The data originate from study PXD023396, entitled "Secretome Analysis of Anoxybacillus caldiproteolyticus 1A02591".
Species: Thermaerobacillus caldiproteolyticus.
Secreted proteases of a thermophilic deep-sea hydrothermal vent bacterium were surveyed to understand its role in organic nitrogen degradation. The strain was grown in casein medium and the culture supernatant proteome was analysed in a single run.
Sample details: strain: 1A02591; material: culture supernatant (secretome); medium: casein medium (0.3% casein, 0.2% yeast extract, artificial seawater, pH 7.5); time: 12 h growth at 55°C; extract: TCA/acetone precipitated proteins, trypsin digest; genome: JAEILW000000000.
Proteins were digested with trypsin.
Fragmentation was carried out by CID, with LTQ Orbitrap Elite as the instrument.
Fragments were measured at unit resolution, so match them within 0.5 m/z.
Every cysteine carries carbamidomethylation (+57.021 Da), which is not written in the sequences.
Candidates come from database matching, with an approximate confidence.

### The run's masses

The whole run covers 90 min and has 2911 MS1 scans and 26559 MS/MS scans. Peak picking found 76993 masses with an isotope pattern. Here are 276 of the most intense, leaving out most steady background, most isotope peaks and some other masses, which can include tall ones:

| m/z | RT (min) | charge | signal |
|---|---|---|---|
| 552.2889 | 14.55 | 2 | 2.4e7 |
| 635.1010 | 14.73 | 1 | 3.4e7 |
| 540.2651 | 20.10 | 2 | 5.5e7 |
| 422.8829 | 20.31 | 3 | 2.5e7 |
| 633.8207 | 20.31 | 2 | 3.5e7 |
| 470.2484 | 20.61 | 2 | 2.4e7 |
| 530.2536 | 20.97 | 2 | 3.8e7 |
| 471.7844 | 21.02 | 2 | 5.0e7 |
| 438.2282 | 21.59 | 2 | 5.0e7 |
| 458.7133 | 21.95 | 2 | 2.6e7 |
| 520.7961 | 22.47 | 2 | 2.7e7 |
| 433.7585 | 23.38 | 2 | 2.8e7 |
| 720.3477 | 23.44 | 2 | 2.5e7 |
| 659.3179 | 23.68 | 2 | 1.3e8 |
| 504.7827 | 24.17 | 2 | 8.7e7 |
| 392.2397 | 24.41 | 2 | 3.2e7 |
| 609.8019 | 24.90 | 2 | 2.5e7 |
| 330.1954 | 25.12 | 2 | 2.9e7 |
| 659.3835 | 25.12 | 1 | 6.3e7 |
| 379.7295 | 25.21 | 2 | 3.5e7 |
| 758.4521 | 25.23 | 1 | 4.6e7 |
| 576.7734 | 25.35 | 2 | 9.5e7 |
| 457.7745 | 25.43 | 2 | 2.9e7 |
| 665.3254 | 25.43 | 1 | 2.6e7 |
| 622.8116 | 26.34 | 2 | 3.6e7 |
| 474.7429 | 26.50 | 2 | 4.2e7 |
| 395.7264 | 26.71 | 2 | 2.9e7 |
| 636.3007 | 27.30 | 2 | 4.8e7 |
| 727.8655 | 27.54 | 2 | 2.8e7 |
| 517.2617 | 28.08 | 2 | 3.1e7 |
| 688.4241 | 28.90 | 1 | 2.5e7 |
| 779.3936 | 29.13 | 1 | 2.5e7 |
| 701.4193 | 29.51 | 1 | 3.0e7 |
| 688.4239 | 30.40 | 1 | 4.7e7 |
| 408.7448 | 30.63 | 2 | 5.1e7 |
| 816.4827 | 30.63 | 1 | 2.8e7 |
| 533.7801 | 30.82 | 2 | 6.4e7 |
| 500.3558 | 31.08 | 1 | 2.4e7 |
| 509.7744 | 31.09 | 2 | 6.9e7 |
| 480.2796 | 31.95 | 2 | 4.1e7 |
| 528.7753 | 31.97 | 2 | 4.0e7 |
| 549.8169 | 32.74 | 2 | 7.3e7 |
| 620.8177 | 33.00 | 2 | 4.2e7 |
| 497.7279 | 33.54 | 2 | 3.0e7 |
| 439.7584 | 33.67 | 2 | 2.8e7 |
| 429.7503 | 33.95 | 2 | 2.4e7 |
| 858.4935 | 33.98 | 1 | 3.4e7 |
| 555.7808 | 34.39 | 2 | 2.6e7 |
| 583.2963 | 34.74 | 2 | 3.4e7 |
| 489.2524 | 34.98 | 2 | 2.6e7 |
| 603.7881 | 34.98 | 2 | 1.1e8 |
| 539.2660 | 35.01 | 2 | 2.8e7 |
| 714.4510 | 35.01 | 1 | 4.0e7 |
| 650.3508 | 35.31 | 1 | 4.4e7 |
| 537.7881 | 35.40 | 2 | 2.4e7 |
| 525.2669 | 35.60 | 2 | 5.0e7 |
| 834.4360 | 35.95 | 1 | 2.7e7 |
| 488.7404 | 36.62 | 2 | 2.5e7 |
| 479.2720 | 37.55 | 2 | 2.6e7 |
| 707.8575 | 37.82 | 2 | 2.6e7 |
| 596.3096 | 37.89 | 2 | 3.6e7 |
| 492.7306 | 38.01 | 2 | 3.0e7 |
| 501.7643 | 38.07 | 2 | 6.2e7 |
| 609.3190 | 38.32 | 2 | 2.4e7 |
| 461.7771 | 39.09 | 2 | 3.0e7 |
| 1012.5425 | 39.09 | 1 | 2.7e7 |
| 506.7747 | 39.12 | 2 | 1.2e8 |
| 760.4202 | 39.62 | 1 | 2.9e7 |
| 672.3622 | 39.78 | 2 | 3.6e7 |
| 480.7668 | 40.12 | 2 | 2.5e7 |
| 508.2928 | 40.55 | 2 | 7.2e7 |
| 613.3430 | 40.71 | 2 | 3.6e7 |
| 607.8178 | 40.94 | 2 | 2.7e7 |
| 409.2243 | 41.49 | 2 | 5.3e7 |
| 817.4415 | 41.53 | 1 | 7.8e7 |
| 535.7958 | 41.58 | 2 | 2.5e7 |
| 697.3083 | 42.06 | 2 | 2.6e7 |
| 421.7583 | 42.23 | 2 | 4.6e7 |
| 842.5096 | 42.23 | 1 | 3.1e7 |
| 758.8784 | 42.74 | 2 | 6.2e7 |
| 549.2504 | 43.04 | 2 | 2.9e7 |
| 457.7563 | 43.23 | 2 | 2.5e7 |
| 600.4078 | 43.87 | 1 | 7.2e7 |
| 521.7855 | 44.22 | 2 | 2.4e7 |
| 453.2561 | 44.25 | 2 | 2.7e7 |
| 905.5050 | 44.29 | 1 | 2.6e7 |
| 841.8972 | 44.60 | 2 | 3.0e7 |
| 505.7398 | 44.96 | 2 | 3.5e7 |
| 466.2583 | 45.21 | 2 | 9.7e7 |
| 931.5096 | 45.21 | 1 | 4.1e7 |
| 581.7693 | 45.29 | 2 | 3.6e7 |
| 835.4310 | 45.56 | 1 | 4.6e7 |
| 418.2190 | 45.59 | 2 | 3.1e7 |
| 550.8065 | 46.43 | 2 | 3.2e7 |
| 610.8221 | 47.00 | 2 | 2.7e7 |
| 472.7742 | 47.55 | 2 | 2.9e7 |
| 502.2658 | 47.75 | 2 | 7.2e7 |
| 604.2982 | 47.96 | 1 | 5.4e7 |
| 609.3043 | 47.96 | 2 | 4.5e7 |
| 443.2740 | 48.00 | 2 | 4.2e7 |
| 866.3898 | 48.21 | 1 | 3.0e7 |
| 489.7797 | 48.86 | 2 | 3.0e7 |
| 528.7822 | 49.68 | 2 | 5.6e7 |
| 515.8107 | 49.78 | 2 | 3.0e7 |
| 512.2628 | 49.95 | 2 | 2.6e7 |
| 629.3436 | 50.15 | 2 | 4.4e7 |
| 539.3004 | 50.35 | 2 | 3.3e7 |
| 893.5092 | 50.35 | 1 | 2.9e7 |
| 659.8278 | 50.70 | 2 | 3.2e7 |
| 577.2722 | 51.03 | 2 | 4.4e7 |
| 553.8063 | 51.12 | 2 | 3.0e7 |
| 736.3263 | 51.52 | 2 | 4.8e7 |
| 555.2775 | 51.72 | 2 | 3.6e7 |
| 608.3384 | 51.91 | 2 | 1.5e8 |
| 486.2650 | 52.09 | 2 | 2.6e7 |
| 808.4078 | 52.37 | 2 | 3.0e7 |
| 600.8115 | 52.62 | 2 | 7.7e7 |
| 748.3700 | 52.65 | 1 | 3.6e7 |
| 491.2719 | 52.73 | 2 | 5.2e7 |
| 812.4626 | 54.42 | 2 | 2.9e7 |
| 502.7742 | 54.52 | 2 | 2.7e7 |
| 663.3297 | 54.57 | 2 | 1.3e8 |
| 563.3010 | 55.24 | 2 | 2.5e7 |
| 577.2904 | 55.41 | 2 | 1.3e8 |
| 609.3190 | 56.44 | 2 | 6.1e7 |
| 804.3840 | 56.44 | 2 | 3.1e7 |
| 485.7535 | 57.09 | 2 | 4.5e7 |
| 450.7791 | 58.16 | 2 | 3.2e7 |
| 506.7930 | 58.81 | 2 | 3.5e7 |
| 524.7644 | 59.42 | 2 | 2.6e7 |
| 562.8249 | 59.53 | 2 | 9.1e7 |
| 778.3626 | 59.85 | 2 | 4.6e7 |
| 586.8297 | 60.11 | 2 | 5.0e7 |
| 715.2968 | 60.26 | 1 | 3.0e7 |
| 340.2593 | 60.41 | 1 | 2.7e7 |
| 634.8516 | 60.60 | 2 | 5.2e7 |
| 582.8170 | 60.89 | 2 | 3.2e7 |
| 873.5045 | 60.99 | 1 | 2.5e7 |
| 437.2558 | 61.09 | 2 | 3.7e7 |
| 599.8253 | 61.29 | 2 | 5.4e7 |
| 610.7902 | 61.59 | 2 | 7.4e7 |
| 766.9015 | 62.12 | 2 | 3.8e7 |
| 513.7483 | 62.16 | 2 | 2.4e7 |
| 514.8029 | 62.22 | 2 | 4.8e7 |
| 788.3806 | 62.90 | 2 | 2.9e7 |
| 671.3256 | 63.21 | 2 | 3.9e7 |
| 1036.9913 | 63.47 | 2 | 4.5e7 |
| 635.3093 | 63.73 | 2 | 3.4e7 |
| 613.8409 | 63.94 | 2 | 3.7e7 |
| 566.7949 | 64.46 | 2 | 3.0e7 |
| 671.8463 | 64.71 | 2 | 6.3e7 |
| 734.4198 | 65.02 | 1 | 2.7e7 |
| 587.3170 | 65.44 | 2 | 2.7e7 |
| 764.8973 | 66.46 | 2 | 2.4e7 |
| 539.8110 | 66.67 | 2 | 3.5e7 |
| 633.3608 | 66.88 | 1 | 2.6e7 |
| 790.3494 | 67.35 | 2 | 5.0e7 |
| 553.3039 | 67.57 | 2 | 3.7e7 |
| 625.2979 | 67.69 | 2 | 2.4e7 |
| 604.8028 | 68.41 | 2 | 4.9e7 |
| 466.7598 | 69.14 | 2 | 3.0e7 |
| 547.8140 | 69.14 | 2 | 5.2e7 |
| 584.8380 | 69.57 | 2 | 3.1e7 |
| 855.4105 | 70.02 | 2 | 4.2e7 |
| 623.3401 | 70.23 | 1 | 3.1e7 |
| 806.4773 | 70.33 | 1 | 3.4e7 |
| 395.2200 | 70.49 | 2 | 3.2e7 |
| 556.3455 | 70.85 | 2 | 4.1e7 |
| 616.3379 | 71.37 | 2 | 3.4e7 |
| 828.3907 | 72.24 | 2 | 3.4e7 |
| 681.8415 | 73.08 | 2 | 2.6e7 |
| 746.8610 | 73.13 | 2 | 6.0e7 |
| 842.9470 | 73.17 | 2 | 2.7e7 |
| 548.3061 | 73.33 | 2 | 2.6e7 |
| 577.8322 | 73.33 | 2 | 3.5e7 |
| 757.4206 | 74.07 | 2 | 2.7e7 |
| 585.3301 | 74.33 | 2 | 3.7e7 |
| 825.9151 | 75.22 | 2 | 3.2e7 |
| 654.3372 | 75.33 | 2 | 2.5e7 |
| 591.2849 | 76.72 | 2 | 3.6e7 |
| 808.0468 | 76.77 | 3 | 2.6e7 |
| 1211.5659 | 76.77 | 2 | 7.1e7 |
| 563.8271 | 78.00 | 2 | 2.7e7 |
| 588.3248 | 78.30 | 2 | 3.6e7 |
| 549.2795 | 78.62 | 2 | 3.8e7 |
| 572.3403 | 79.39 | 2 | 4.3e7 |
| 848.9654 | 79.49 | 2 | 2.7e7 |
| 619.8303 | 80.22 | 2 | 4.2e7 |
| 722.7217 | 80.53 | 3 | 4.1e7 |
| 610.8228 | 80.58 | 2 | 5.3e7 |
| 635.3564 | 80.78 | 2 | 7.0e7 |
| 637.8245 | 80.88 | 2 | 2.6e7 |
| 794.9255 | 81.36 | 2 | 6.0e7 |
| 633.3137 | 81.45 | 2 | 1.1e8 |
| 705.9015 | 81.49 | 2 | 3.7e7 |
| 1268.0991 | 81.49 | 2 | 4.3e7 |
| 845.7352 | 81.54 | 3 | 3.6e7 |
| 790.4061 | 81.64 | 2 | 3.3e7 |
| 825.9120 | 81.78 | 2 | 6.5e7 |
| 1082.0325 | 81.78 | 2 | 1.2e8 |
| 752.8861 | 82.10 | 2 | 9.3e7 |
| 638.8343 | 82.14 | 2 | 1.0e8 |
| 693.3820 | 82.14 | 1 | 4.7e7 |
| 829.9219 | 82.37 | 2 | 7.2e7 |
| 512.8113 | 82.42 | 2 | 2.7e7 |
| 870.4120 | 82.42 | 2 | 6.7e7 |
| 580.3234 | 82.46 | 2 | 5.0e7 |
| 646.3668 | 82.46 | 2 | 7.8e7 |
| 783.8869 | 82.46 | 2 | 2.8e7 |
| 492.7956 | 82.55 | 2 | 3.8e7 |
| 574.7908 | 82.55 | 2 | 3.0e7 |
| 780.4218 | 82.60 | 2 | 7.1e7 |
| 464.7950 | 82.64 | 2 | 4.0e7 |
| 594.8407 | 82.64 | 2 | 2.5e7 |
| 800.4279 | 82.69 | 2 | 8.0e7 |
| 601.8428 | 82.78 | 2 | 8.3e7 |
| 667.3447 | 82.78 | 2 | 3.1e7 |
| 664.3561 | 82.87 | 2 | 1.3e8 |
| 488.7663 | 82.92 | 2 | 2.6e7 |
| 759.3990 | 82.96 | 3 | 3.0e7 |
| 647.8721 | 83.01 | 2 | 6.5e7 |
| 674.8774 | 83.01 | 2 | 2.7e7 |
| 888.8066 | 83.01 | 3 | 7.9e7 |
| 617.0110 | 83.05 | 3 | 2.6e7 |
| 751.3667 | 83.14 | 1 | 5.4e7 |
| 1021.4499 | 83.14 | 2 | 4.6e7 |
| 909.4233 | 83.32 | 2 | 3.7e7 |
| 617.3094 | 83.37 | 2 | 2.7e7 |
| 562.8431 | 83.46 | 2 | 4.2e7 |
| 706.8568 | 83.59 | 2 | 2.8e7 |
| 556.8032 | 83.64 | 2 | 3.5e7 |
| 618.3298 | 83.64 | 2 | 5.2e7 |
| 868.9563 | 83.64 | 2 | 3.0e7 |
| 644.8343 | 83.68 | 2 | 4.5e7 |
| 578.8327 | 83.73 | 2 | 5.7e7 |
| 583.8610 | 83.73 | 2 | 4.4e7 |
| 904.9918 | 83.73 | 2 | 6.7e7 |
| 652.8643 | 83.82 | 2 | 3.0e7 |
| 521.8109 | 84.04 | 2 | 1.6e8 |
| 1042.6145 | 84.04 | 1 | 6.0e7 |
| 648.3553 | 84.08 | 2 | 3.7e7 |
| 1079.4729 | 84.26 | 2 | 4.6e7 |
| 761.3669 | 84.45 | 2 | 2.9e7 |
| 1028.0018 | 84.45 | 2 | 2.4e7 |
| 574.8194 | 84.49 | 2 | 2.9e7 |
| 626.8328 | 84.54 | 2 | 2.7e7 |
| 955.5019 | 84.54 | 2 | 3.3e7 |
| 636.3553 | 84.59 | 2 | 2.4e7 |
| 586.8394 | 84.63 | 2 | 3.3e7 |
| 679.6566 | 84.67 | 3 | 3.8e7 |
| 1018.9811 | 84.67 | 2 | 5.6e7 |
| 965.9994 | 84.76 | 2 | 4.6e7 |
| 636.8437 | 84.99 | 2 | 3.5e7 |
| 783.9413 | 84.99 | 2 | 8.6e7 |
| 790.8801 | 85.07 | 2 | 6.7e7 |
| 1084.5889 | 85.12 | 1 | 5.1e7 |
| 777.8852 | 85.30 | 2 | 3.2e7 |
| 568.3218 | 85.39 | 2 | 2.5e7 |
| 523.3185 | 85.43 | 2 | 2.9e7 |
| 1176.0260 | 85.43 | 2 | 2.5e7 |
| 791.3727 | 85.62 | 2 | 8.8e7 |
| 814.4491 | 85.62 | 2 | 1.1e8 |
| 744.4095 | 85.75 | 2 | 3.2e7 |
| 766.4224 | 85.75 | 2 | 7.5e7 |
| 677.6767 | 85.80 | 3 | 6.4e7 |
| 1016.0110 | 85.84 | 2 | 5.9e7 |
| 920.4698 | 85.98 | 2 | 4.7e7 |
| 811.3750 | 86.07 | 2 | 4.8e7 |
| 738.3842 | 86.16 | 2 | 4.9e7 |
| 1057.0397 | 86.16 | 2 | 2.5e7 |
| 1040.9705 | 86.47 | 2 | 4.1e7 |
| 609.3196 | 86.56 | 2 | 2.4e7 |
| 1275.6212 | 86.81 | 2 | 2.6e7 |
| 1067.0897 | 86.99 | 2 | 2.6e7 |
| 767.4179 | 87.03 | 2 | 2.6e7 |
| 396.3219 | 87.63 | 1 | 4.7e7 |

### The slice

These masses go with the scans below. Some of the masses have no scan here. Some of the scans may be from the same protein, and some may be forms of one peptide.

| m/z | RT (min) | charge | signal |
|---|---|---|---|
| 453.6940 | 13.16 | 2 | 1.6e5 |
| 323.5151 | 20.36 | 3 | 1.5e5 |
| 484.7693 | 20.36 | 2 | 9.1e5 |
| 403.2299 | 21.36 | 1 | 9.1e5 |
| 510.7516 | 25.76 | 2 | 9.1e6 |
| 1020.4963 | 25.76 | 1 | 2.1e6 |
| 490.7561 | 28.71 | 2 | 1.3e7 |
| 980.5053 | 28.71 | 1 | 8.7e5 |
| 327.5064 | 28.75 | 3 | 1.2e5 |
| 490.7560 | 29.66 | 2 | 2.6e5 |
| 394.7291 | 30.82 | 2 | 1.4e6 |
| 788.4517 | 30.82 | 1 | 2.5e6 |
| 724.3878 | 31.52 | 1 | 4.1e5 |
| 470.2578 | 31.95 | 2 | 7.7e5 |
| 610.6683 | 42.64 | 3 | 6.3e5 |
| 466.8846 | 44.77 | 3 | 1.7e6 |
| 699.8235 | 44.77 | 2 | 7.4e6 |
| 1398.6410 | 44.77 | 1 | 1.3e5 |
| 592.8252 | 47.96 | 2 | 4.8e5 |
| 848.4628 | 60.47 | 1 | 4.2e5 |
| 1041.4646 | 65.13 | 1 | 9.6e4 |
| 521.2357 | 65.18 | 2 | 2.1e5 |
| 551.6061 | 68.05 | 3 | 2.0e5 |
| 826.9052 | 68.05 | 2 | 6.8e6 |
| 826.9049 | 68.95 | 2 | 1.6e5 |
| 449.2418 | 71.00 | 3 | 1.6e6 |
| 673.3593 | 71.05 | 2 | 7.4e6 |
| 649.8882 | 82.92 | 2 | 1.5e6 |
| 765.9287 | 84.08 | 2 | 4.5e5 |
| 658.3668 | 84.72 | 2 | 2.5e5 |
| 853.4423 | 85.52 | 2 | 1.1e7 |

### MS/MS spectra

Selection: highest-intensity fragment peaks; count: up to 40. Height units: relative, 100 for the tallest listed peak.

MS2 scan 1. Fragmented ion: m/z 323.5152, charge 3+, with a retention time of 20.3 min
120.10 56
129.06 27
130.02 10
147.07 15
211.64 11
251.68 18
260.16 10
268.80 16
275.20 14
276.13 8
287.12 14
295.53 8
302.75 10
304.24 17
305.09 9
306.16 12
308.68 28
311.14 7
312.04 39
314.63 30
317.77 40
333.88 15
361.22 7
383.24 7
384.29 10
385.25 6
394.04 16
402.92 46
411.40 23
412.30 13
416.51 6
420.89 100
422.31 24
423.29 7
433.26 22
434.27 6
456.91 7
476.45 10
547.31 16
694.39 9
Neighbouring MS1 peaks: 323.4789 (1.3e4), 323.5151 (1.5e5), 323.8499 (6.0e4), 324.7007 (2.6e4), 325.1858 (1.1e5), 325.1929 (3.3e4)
Annotated peaks: y1 (147.07) | y2 (275.20) | y3 (422.31) | y3²⁺ (211.64) | y4²⁺ (268.80) | y6²⁺ (411.40) | b2 (304.24) | b3 (433.26) | b4 (547.31) | b5 (694.39) | p-H2O³⁺ (317.77) | Imm-F (120.10) | y3+i (423.29) | b3+i (434.27)
Sequence: FRENFKK
Reliability: high, 99%
From: Phosphoenolpyruvate carboxykinase (ATP) (pckA, A0A7V9Z4I8, Thermaerobacillus caldiproteolyticus)

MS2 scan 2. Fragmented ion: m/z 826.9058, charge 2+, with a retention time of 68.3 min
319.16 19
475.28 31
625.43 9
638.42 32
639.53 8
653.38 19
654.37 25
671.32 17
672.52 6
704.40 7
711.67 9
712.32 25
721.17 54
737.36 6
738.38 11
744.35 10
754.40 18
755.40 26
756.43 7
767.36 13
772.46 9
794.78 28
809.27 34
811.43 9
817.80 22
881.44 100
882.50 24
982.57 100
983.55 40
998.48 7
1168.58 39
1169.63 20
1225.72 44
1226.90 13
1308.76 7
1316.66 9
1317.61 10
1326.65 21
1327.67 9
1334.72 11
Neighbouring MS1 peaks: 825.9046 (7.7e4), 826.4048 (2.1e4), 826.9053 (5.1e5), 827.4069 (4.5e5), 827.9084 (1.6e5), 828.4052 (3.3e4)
Annotated peaks: y3 (319.16) | y5 (475.28) | y6 (638.42) | y7 (767.36) | y9 (881.44) | y10 (982.57) | y11 (1168.58) | y12 (1225.72) | y13 (1326.65) | y14²⁺ (721.17) | b6 (671.32) | b7 (772.46) | b13 (1334.72) | y13-H2O (1308.76) | b6-H2O (653.38) | b6-NH3 (654.37) | b7-H2O (754.40) | b7-NH3 (755.40) | b8-H2O (811.43) | b10-NH3 (998.48) | b13-H2O (1316.66) | b13-NH3 (1317.61) | a7 (744.35) | p-H2O²⁺ (817.80) | y6+i (639.53) | b6+i (672.52) | b7-NH3+i (756.43) | y9+i (882.50) | y10+i (983.55) | y11+i (1169.63) | y12+i (1226.90) | y13+i (1327.67)
Sequence: LVNTGWTGGEYGVGSR
Reliability: high, 99%
From: Phosphoenolpyruvate carboxykinase (ATP) (pckA, A0A7V9Z4I8, Thermaerobacillus caldiproteolyticus)

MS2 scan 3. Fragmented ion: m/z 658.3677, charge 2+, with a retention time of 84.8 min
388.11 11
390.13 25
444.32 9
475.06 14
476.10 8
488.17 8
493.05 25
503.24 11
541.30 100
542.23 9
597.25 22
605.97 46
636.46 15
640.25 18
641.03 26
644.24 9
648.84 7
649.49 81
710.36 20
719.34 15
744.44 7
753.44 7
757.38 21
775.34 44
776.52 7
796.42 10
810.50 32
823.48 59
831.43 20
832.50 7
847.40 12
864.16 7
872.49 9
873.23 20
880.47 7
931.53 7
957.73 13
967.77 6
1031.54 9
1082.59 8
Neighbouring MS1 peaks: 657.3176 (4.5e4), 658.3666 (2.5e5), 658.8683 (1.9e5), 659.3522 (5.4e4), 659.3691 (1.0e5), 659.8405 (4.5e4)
Annotated peaks: y4 (444.32) | y5 (541.30) | y7 (753.44) | y8 (810.50) | b8 (775.34) | b9 (872.49) | b11 (1082.59) | y6-H2O (636.46) | b5-H2O (488.17) | b7-H2O (644.24) | b8-H2O (757.38) | p-H2O²⁺ (649.49) | y5+i (542.23) | b8+i (776.52)
Sequence: TADAFGVLPPISK
Reliability: high, 99%
From: Phosphoenolpyruvate carboxykinase (ATP) (pckA, A0A7V9Z4I8, Thermaerobacillus caldiproteolyticus)

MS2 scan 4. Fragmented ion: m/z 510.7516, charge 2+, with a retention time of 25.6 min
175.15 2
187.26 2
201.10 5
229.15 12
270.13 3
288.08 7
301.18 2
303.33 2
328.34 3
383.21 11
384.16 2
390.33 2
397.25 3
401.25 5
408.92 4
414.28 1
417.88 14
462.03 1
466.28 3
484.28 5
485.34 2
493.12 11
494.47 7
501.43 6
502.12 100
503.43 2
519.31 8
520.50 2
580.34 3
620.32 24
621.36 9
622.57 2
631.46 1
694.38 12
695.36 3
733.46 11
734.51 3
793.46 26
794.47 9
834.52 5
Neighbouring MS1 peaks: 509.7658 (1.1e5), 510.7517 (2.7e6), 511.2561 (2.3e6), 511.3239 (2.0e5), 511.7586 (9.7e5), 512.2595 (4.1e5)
Annotated peaks: y1 (175.15) | y3 (390.33) | y4 (519.31) | y5 (620.32) | y6 (733.46) | y7 (834.52) | y7²⁺ (417.88) | b3 (288.08) | b4 (401.25) | y4-H2O (501.43) | b3-H2O (270.13) | b4-H2O (383.21) | b5-H2O (484.28) | p-H2O²⁺ (502.12) | b4-H2O+i (384.16) | y4+i (520.50) | y5+i (621.36) | y6+i (734.51)
Sequence: DATLTENTR
Reliability: high, 99%
From: Phosphoenolpyruvate carboxykinase (ATP) (pckA, A0A7V9Z4I8, Thermaerobacillus caldiproteolyticus)

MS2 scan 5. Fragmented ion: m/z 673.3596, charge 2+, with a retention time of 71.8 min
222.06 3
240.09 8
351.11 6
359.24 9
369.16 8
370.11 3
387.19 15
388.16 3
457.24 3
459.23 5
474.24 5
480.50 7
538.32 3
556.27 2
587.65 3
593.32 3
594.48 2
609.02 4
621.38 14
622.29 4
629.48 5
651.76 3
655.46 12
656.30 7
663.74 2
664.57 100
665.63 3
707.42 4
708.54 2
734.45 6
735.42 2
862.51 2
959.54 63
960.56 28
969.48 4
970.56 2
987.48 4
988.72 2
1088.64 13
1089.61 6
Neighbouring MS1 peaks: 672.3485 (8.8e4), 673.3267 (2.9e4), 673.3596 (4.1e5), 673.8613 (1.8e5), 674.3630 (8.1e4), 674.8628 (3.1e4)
Annotated peaks: y4 (474.24) | y5 (621.38) | y6 (734.45) | y7 (862.51) | y8 (959.54) | y9 (1088.64) | y10²⁺ (609.02) | b3 (387.19) | b8 (987.48) | y4-NH3 (457.24) | b2-H2O (240.09) | b3-H2O (369.16) | b6-H2O (707.42) | b8-H2O (969.48) | y3 or a3 (359.24) | p-H2O²⁺ (664.57) | b3+i (388.16) | y5+i (622.29) | b6-H2O+i (708.54) | y6+i (735.42) | y8+i (960.56) | y9+i (1089.61)
Sequence: EKEPQIFDAIR
Reliability: high, 99%
From: Phosphoenolpyruvate carboxykinase (ATP) (pckA, A0A7V9Z4I8, Thermaerobacillus caldiproteolyticus)

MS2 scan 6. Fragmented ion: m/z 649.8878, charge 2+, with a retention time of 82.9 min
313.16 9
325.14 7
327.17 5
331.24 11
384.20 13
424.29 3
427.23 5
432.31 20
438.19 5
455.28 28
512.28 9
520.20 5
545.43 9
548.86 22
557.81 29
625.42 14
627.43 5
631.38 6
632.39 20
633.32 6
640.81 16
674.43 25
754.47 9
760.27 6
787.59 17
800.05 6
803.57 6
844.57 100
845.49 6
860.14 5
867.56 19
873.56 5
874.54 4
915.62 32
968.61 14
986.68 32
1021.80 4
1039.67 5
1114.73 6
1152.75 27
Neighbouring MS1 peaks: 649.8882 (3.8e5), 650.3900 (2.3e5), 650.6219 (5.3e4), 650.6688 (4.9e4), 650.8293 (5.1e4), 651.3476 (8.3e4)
Annotated peaks: y3 (331.24) | y4 (432.31) | y5 (545.43) | y6 (674.43) | y7 (787.59) | y8 (844.57) | y9 (915.62) | y10 (986.68) | y11 (1114.73) | y11²⁺ (557.81) | b3 (313.16) | b4 (384.20) | b5 (455.28) | b6 (512.28) | b7 (625.42) | b8 (754.47) | b9 (867.56) | b10 (968.61) | b11 (1039.67) | b12 (1152.75) | y11-H2O²⁺ (548.86) | b5-NH3 (438.19) | a5 (427.23) | p-H2O²⁺ (640.81) | y8+i (845.49)
Sequence: ALQAAGLEITAIK
Reliability: high, 99%
From: Small ribosomal subunit protein uS11 (rpsK, A0A7V9ZA80, Thermaerobacillus caldiproteolyticus)

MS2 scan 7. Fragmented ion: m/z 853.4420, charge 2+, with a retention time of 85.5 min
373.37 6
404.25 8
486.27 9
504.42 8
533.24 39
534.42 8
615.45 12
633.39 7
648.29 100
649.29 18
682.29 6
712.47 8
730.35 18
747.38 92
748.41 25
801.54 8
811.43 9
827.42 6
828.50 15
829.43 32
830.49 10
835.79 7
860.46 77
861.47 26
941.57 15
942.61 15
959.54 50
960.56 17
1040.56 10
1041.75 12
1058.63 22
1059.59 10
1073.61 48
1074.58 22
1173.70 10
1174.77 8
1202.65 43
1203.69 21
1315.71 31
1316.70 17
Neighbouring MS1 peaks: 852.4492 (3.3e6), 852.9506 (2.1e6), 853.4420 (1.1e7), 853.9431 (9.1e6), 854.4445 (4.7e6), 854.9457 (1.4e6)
Annotated peaks: y3 (404.25) | y4 (533.24) | y5 (648.29) | y7 (860.46) | y8 (959.54) | y9 (1073.61) | y10 (1202.65) | y11 (1315.71) | b5 (504.42) | b6 (633.39) | b10 (1058.63) | b11 (1173.70) | b4-H2O (373.37) | b5-H2O (486.27) | b6-H2O (615.45) | b8-H2O (828.50) | b8-NH3 (829.43) | b10-H2O (1040.56) | b7-NH3 or y6-NH3 (730.35) | y6 or b7 (747.38) | b9-H2O or y8-H2O (941.57) | b9-NH3 or y8-NH3 (942.61) | y4+i (534.42) | y5+i (649.29) | b8-NH3+i (830.49) | y7+i (861.47) | y8+i (960.56) | b10+i (1059.59) | y9+i (1074.58) | b11+i (1174.77) | y10+i (1203.69) | y11+i (1316.70)
Sequence: FGSVLENVIVDEQTR
Reliability: high, 99%
From: Phosphoenolpyruvate carboxykinase (ATP) (pckA, A0A7V9Z4I8, Thermaerobacillus caldiproteolyticus)

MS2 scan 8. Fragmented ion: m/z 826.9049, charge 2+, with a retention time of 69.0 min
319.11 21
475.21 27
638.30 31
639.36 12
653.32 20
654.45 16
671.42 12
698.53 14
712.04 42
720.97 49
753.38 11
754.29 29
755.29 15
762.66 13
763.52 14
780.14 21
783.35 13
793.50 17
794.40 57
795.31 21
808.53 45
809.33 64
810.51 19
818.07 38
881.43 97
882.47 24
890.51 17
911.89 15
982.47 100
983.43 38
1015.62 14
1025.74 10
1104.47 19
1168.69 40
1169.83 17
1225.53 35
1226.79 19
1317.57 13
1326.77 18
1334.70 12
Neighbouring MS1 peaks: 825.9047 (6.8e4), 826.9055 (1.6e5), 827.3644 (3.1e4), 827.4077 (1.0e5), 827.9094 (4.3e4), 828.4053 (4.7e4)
The same precursor as scan 2. Recurring here: scan 2's y5, y6, y9, y10, y11, y12, y13 and y14²⁺.
Annotated peaks: y3 (319.11) | y5 (475.21) | y6 (638.30) | y9 (881.43) | y10 (982.47) | y11 (1168.69) | y12 (1225.53) | y13 (1326.77) | y14²⁺ (720.97) | b6 (671.42) | b10 (1015.62) | b13 (1334.70) | b6-H2O (653.32) | b7-H2O (754.29) | b13-NH3 (1317.57) | p-H2O²⁺ (818.07) | y6+i (639.36) | y9+i (882.47) | y10+i (983.43) | y11+i (1169.83)
Sequence: LVNTGWTGGEYGVGSR
Reliability: high, 99%
From: Phosphoenolpyruvate carboxykinase (ATP) (pckA, A0A7V9Z4I8, Thermaerobacillus caldiproteolyticus)

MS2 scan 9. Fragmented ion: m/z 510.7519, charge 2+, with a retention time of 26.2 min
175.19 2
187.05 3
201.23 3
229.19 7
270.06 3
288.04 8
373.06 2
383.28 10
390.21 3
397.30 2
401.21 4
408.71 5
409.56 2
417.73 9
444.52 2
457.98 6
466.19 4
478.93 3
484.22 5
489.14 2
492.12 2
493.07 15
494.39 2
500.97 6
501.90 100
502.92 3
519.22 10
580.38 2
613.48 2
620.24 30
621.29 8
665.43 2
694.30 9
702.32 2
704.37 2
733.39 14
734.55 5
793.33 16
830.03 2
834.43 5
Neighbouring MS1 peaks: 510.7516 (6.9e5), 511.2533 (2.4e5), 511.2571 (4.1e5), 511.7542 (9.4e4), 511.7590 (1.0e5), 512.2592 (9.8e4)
The same precursor as scan 4. Recurring here: that scan's b4, y1, y3, y4, y5, y6, y7 and y7²⁺.
Annotated peaks: y1 (175.19) | y3 (390.21) | y4 (519.22) | y5 (620.24) | y6 (733.39) | y7 (834.43) | y7²⁺ (417.73) | b2 (187.05) | b3 (288.04) | b4 (401.21) | b3-H2O (270.06) | b4-H2O (383.28) | b5-H2O (484.22) | p-H2O²⁺ (501.90) | y5+i (621.29) | y6+i (734.55)
Sequence: DATLTENTR
Reliability: high, 99%
From: Phosphoenolpyruvate carboxykinase (ATP) (pckA, A0A7V9Z4I8, Thermaerobacillus caldiproteolyticus)

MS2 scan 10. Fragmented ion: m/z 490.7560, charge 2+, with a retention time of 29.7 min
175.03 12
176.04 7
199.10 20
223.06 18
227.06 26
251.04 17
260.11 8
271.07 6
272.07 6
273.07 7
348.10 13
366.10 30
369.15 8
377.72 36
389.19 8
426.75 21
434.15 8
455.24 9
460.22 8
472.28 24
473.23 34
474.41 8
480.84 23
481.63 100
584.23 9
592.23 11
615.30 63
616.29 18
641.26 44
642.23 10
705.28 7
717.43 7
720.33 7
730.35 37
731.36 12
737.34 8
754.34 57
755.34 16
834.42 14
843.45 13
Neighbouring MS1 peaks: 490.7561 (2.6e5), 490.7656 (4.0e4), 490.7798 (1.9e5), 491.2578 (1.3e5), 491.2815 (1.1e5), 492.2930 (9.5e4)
Annotated peaks: y3 (389.19) | y4²⁺ (260.11) | y5 (615.30) | y6 (730.35) | y7 (843.45) | b2 (251.04) | b3 (366.10) | b5 (592.23) | b6 (705.28) | b7 (834.42) | b3-H2O (348.10) | a2 (223.06) | p-H2O²⁺ (481.63) | y5+i (616.29) | y6+i (731.36)
Sequence: HIDPEIEK
Reliability: high, 98%
From: Phosphoenolpyruvate carboxykinase (ATP) (pckA, A0A7V9Z4I8, Thermaerobacillus caldiproteolyticus)

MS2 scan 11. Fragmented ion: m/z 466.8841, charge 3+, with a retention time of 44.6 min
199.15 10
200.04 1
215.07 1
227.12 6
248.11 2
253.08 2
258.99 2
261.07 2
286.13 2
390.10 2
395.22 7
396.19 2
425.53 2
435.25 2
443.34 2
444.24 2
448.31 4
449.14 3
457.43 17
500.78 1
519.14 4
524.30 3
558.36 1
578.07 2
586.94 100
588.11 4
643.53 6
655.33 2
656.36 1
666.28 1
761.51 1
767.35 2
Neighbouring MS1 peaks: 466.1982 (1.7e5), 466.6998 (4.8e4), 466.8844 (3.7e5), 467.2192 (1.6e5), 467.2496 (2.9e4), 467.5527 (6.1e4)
Annotated peaks: y6³⁺ (253.08) | y10²⁺ (586.94) | b2 (227.12) | a2 (199.15)
Sequence: LIGDDEHGWSNR
Reliability: fairly high, 90%
From: Phosphoenolpyruvate carboxykinase (ATP) (pckA, A0A7V9Z4I8, Thermaerobacillus caldiproteolyticus)

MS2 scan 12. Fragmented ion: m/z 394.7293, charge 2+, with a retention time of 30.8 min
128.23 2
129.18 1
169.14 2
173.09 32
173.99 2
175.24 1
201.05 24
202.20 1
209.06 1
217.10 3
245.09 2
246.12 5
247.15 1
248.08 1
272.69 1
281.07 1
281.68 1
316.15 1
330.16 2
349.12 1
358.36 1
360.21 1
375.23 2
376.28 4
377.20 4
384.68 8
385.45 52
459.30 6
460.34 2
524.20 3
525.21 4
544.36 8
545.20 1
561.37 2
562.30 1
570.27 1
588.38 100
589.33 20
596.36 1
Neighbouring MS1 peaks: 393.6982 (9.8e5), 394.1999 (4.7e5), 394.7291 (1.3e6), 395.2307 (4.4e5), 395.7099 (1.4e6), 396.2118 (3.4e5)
Annotated peaks: y2 (246.12) | y4 (459.30) | y5 (588.38) | b2 (201.05) | b3 (330.16) | b5-H2O (525.21) | a2 (173.09) | p-H2O²⁺ (385.45) | y4+i (460.34) | y5+i (589.33)
Sequence: TVEVNVK
Reliability: fairly high, 95%
From: Small ribosomal subunit protein uS11 (rpsK, A0A7V9ZA80, Thermaerobacillus caldiproteolyticus)

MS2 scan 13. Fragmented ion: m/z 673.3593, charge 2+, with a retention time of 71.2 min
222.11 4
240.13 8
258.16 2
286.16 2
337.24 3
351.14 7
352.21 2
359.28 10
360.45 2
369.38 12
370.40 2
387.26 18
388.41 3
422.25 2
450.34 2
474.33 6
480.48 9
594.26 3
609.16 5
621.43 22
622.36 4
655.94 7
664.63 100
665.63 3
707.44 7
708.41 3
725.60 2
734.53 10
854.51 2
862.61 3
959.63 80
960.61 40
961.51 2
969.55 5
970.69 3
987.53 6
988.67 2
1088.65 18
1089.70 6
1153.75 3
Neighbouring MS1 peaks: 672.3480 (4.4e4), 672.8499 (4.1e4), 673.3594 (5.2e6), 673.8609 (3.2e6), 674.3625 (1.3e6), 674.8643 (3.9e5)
The same precursor as scan 5. The peaks in common include that scan's b3, b8, y4, y5, y6, y7, y8 and y9.
Annotated peaks: y4 (474.33) | y5 (621.43) | y6 (734.53) | y7 (862.61) | y8 (959.63) | y8²⁺ (480.48) | y9 (1088.65) | b2 (258.16) | b3 (387.26) | b8 (987.53) | b2-H2O (240.13) | b3-H2O (369.38) | b5-H2O (594.26) | b6-H2O (707.44) | b7-H2O (854.51) | b8-H2O (969.55) | b10-H2O (1153.75) | y3 or a3 (359.28) | p-H2O²⁺ (664.63) | b3-H2O+i (370.40) | b3+i (388.41) | y5+i (622.36) | y8+i (960.61) | b8-H2O+i (970.69) | b8+i (988.67) | y9+i (1089.70)
Sequence: EKEPQIFDAIR
Reliability: high, 99%
From: Phosphoenolpyruvate carboxykinase (ATP) (pckA, A0A7V9Z4I8, Thermaerobacillus caldiproteolyticus)

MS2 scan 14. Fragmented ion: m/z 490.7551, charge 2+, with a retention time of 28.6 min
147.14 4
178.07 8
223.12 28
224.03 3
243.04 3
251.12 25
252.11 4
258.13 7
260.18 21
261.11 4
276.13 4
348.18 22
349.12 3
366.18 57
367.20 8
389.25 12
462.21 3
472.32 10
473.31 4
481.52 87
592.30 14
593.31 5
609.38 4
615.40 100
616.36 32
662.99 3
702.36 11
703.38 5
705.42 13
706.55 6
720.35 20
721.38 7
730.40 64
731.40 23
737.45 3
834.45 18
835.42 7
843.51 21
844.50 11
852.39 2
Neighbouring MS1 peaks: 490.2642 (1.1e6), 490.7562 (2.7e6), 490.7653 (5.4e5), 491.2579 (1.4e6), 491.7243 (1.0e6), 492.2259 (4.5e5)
Same precursor as scan 10. Shared peaks include that scan's b3, b5, b6, b7, y3, y5, y6 and y7.
Annotated peaks: y1 (147.14) | y2 (276.13) | y3 (389.25) | y5 (615.40) | y6 (730.40) | y7 (843.51) | b2 (251.12) | b3 (366.18) | b5 (592.30) | b6 (705.42) | b7 (834.45) | y2-H2O (258.13) | b3-H2O (348.18) | a2 (223.12) | p-H2O²⁺ (481.52) | b3+i (367.20) | b5+i (593.31) | y5+i (616.36) | b6+i (706.55) | y6+i (731.40) | b7+i (835.42) | y7+i (844.50)
Sequence: HIDPEIEK
Reliability: fairly high, 95%
From: Phosphoenolpyruvate carboxykinase (ATP) (pckA, A0A7V9Z4I8, Thermaerobacillus caldiproteolyticus)

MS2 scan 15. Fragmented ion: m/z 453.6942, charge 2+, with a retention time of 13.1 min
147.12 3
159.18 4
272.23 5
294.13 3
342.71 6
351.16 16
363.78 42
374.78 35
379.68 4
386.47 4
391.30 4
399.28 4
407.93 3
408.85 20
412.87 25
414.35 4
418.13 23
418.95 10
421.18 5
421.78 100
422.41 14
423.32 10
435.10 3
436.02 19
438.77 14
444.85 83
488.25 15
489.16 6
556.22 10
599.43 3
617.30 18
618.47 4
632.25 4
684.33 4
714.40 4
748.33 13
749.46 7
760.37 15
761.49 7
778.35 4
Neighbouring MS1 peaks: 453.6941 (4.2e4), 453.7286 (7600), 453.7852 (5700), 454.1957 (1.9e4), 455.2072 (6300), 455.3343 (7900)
Annotated peaks: y1 (147.12) | y2 (294.13) | y3 (351.16) | y4 (488.25) | y5 (617.30) | y6 (748.33) | y6²⁺ (374.78) | y7²⁺ (418.13) | b2 (159.18) | b5 (556.22) | b7 (760.37) | b3-H2O (272.23) | p-H2O²⁺ (444.85) | y4+i (489.16) | y5+i (618.47) | y6+i (749.46) | b7+i (761.49)
Sequence: ASMEHGM[Oxidation]K
Reliability: high, 99%
From: Small ribosomal subunit protein uS11 (rpsK, A0A7V9ZA80, Thermaerobacillus caldiproteolyticus)

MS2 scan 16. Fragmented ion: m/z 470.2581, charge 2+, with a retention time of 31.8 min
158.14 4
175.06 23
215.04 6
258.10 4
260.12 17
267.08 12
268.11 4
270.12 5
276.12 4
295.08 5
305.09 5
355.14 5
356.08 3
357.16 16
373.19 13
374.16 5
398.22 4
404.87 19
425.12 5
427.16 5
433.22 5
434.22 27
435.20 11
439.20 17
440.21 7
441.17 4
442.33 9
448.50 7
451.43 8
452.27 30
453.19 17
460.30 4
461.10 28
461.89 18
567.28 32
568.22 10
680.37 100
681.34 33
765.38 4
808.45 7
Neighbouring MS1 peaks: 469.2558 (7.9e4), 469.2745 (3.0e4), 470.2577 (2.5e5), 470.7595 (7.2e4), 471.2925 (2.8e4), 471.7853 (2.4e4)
Annotated peaks: y1 (175.06) | y2 (276.12) | y3 (439.20) | y4 (567.28) | y5 (680.37) | y6 (808.45) | y6²⁺ (404.87) | b2 (260.12) | b3 (373.19) | b6 (765.38) | y1-NH3 (158.14) | y2-H2O (258.10) | b3-H2O (355.14) | p-H2O²⁺ (461.10) | y4+i (568.22) | y5+i (681.34)
Sequence: MKLQYTR
Reliability: high, 99%
From: Phosphoenolpyruvate carboxykinase (ATP) (pckA, A0A7V9Z4I8, Thermaerobacillus caldiproteolyticus)

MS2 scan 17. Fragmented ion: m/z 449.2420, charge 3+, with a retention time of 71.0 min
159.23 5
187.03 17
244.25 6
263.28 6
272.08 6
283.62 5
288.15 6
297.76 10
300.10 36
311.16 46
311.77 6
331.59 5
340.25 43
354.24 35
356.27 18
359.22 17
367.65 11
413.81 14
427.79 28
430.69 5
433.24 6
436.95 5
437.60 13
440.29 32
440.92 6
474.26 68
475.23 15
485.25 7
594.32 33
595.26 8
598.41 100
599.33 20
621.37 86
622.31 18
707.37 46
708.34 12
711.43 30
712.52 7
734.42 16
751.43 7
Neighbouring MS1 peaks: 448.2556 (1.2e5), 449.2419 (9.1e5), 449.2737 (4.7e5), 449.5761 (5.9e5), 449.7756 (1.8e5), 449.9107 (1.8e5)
Same neutral mass as scan 13, in a different charge state and at about the same time. Recurring here: scan 13's y4, y5 and y6.
Annotated peaks: y2 (288.15) | y4 (474.26) | y5 (621.37) | y5²⁺ (311.16) | y6 (734.42) | y6²⁺ (367.65) | b7²⁺ (436.95) | b5-H2O²⁺ (297.76) | b6-H2O²⁺ (354.24) | b7-H2O²⁺ (427.79) | b8-H2O²⁺ (485.25) | y3 or a3 (359.22) | y4+i (475.23) | y5+i (622.31)
Sequence: EKEPQIFDAIR
Reliability: high, 99%
From: Phosphoenolpyruvate carboxykinase (ATP) (pckA, A0A7V9Z4I8, Thermaerobacillus caldiproteolyticus)

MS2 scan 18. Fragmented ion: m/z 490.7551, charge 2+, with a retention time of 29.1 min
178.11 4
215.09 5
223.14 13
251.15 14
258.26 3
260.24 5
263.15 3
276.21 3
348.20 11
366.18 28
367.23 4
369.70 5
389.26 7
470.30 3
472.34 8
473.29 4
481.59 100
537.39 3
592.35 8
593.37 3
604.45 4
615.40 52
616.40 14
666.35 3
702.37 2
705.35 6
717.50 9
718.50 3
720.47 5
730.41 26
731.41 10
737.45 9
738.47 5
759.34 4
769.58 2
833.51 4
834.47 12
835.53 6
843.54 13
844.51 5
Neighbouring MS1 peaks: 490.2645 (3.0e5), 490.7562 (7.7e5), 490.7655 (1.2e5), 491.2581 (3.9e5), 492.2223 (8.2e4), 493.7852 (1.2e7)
The same precursor as scan 14. Shared peaks include scan 14's b5, b6, b7, y2, y3, y5, y6 and y7.
Annotated peaks: y2 (276.21) | y3 (389.26) | y5 (615.40) | y6 (730.41) | y7 (843.54) | b2 (251.15) | b3 (366.18) | b5 (592.35) | b6 (705.35) | b7 (834.47) | y2-H2O (258.26) | b3-H2O (348.20) | a2 (223.14) | p-H2O²⁺ (481.59) | b3+i (367.23) | b5+i (593.37) | y5+i (616.40) | y6+i (731.41) | b7+i (835.53) | y7+i (844.51)
Sequence: HIDPEIEK
Reliability: fairly high, 95%
From: Phosphoenolpyruvate carboxykinase (ATP) (pckA, A0A7V9Z4I8, Thermaerobacillus caldiproteolyticus)

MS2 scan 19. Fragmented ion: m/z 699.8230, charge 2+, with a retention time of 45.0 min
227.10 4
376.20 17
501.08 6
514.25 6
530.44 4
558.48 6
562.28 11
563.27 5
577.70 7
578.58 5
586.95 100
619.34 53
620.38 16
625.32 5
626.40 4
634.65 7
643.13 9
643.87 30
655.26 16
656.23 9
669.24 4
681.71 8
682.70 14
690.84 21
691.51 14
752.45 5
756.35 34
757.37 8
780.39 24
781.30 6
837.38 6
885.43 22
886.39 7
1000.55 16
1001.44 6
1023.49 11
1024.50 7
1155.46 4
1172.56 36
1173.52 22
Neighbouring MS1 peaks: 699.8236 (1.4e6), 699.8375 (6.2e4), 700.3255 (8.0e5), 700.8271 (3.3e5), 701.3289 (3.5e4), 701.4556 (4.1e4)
Annotated peaks: y3 (376.20) | y4 (562.28) | y5 (619.34) | y6 (756.35) | y7 (885.43) | y8 (1000.55) | y9²⁺ (558.48) | y10 (1172.56) | y10²⁺ (586.95) | b2 (227.10) | b5 (514.25) | b7 (780.39) | b8 (837.38) | b9 (1023.49) | y10-NH3 (1155.46) | b6-H2O (625.32) | a7 (752.45) | y11²⁺ or b6 (643.13) | p-H2O²⁺ (690.84) | y4+i (563.27) | y5+i (620.38) | y6+i (757.37) | b7+i (781.30) | y7+i (886.39) | y8+i (1001.44) | b9+i (1024.50) | y10+i (1173.52)
Sequence: LIGDDEHGWSNR
Reliability: high, 99%
From: Phosphoenolpyruvate carboxykinase (ATP) (pckA, A0A7V9Z4I8, Thermaerobacillus caldiproteolyticus)

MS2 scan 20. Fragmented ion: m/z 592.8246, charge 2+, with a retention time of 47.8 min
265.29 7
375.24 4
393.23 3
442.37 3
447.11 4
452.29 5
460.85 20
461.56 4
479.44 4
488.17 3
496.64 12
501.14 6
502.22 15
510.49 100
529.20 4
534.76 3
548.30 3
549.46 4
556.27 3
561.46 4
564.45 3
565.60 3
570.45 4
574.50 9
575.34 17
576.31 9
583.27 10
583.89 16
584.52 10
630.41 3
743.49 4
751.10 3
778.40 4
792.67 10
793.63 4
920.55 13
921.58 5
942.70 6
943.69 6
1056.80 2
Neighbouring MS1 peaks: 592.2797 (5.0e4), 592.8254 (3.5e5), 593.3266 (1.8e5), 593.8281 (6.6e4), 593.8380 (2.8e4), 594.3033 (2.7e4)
Annotated peaks: y2 (265.29) | y3 (393.23) | y6 (743.49) | y9 (1056.80) | b4 (442.37) | b7 (792.67) | b8 (920.55) | b8²⁺ (460.85) | b9²⁺ (510.49) | y3-H2O (375.24) | b5-H2O (561.46) | p-H2O²⁺ (583.89) | b7+i (793.63) | b8+i (921.58)
Sequence: KIAEHNVQVF
Reliability: high, 99%
From: Phosphoenolpyruvate carboxykinase (ATP) (pckA, A0A7V9Z4I8, Thermaerobacillus caldiproteolyticus)

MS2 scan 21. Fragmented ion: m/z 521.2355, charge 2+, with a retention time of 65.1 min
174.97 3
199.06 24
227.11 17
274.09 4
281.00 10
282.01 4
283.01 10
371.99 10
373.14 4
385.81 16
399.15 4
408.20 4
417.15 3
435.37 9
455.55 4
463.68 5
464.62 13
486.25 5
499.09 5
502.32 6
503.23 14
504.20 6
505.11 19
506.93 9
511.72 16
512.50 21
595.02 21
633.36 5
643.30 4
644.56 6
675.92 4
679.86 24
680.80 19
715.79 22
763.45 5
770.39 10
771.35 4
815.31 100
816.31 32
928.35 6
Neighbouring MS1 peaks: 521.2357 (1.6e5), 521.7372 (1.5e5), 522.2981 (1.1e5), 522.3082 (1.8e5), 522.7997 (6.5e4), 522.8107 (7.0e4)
Relative to scan 19, this peptide measures about 357.17 Da lighter. Shared peaks include scan 19's b2. Moved by the same mass, divided by the ion's charge: scan 19's y10 to 815.31 (y7 here), y10²⁺ to 408.20 (y7²⁺ here).
Annotated peaks: y7 (815.31) | y7²⁺ (408.20) | y8 (928.35) | y8²⁺ (464.62) | b2 (227.11) | a2 (199.06) | a5 (486.25) | p-H2O²⁺ (512.50) | y7+i (816.31)
Sequence: LIGDDEHGW
Reliability: high, 98%
From: Phosphoenolpyruvate carboxykinase (ATP) (pckA, A0A7V9Z4I8, Thermaerobacillus caldiproteolyticus)

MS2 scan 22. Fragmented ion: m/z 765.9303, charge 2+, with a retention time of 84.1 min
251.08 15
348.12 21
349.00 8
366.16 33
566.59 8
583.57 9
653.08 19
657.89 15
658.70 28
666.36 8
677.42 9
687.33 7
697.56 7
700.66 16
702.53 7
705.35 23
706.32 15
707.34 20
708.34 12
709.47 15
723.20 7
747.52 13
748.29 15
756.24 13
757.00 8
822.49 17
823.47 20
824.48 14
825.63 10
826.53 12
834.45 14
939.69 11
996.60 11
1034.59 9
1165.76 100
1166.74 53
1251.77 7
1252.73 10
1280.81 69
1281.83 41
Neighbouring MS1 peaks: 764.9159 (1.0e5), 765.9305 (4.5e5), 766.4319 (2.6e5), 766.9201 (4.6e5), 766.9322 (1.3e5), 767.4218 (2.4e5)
Against scan 10, this peptide measures about 550.35 Da heavier. Recurring here: scan 10's b2, b3, b6 and b7. Shifted by that mass: that scan's y3 to 939.69 (y9 here), y5 to 1165.76 (y11 here), y6 to 1280.81 (y12 here).
Annotated peaks: y8 (826.53) | y9 (939.69) | y11 (1165.76) | y11²⁺ (583.57) | y12 (1280.81) | b2 (251.08) | b3 (366.16) | b6 (705.35) | b7 (834.45) | b3-H2O (348.12) | b6-H2O (687.33) | a6 (677.42) | y11+i (1166.74) | y12+i (1281.83)
Sequence: HIDPEIEKLGGPII
Reliability: high, 99%
From: Phosphoenolpyruvate carboxykinase (ATP) (pckA, A0A7V9Z4I8, Thermaerobacillus caldiproteolyticus)

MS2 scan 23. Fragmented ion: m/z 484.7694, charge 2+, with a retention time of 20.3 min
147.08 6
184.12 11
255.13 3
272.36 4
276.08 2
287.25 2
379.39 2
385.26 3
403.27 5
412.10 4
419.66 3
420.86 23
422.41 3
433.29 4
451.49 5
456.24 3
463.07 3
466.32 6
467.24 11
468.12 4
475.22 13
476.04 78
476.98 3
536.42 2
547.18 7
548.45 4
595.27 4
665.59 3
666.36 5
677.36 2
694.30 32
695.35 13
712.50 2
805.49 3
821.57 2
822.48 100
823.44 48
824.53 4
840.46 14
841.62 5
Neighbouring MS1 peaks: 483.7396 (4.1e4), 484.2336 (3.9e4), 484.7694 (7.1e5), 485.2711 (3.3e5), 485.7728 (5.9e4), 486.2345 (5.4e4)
The same neutral mass as scan 1, in a different charge state and at about the same time. Recurring here: that scan's b3, b4, b5, y1 and y3.
Annotated peaks: y1 (147.08) | y3 (422.41) | y4 (536.42) | y6 (821.57) | b3 (433.29) | b4 (547.18) | b5 (694.30) | b6 (822.48) | b2-NH3 (287.25) | b5-NH3 (677.36) | b6-NH3 (805.49) | a2 (276.08) | a5 (666.36) | p-H2O²⁺ (476.04) | b5+i (695.35) | b6+i (823.44)
Sequence: FRENFKK
Reliability: high, 99%
From: Phosphoenolpyruvate carboxykinase (ATP) (pckA, A0A7V9Z4I8, Thermaerobacillus caldiproteolyticus)

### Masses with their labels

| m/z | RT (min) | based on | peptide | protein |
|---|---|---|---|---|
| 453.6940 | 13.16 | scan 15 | ASMEHGM[Oxidation]K | rpsK |
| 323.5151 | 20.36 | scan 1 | FRENFKK | pckA |
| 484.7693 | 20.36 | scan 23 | FRENFKK | pckA |
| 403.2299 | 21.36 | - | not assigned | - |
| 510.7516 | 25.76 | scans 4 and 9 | DATLTENTR | pckA |
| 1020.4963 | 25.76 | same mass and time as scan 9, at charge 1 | DATLTENTR | pckA |
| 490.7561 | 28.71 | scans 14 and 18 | HIDPEIEK | pckA |
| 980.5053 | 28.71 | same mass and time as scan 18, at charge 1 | HIDPEIEK | pckA |
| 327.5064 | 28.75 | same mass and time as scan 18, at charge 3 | HIDPEIEK | pckA |
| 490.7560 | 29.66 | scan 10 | HIDPEIEK | pckA |
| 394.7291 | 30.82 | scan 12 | TVEVNVK | rpsK |
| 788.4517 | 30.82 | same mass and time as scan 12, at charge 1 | TVEVNVK | rpsK |
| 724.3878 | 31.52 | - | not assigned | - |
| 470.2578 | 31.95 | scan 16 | MKLQYTR | pckA |
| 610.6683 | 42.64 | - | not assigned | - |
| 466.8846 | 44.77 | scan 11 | LIGDDEHGWSNR | pckA |
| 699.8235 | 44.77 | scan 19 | LIGDDEHGWSNR | pckA |
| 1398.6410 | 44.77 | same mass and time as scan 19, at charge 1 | LIGDDEHGWSNR | pckA |
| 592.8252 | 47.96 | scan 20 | KIAEHNVQVF | pckA |
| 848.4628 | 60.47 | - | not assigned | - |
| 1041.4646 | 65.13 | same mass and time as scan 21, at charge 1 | LIGDDEHGW | pckA |
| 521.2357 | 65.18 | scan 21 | LIGDDEHGW | pckA |
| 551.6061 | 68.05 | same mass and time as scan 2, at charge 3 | LVNTGWTGGEYGVGSR | pckA |
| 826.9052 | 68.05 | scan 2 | LVNTGWTGGEYGVGSR | pckA |
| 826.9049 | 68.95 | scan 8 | LVNTGWTGGEYGVGSR | pckA |
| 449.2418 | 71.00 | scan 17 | EKEPQIFDAIR | pckA |
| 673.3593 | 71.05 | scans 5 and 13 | EKEPQIFDAIR | pckA |
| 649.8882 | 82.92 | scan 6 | ALQAAGLEITAIK | rpsK |
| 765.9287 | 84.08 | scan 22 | HIDPEIEKLGGPII | pckA |
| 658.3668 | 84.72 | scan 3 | TADAFGVLPPISK | pckA |
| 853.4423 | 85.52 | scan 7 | FGSVLENVIVDEQTR | pckA |

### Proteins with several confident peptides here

- Scans 1, 2, 3, 4, 5, 7, 8, 9, 10, 11, 13, 14, 16, 17, 18, 19, 20, 21, 22 and 23: 12 peptides of Phosphoenolpyruvate carboxykinase (ATP) (pckA, A0A7V9Z4I8, Thermaerobacillus caldiproteolyticus). These scans cover residues 250-261, 280-305, 311-319, 346-358, 413-445, 506-512 and 515-528 of its 528 residues.
- Scans 6, 12 and 15: 3 peptides of Small ribosomal subunit protein uS11 (rpsK, A0A7V9ZA80, Thermaerobacillus caldiproteolyticus). These scans cover residues 73-87 and 99-111 of its 129 residues.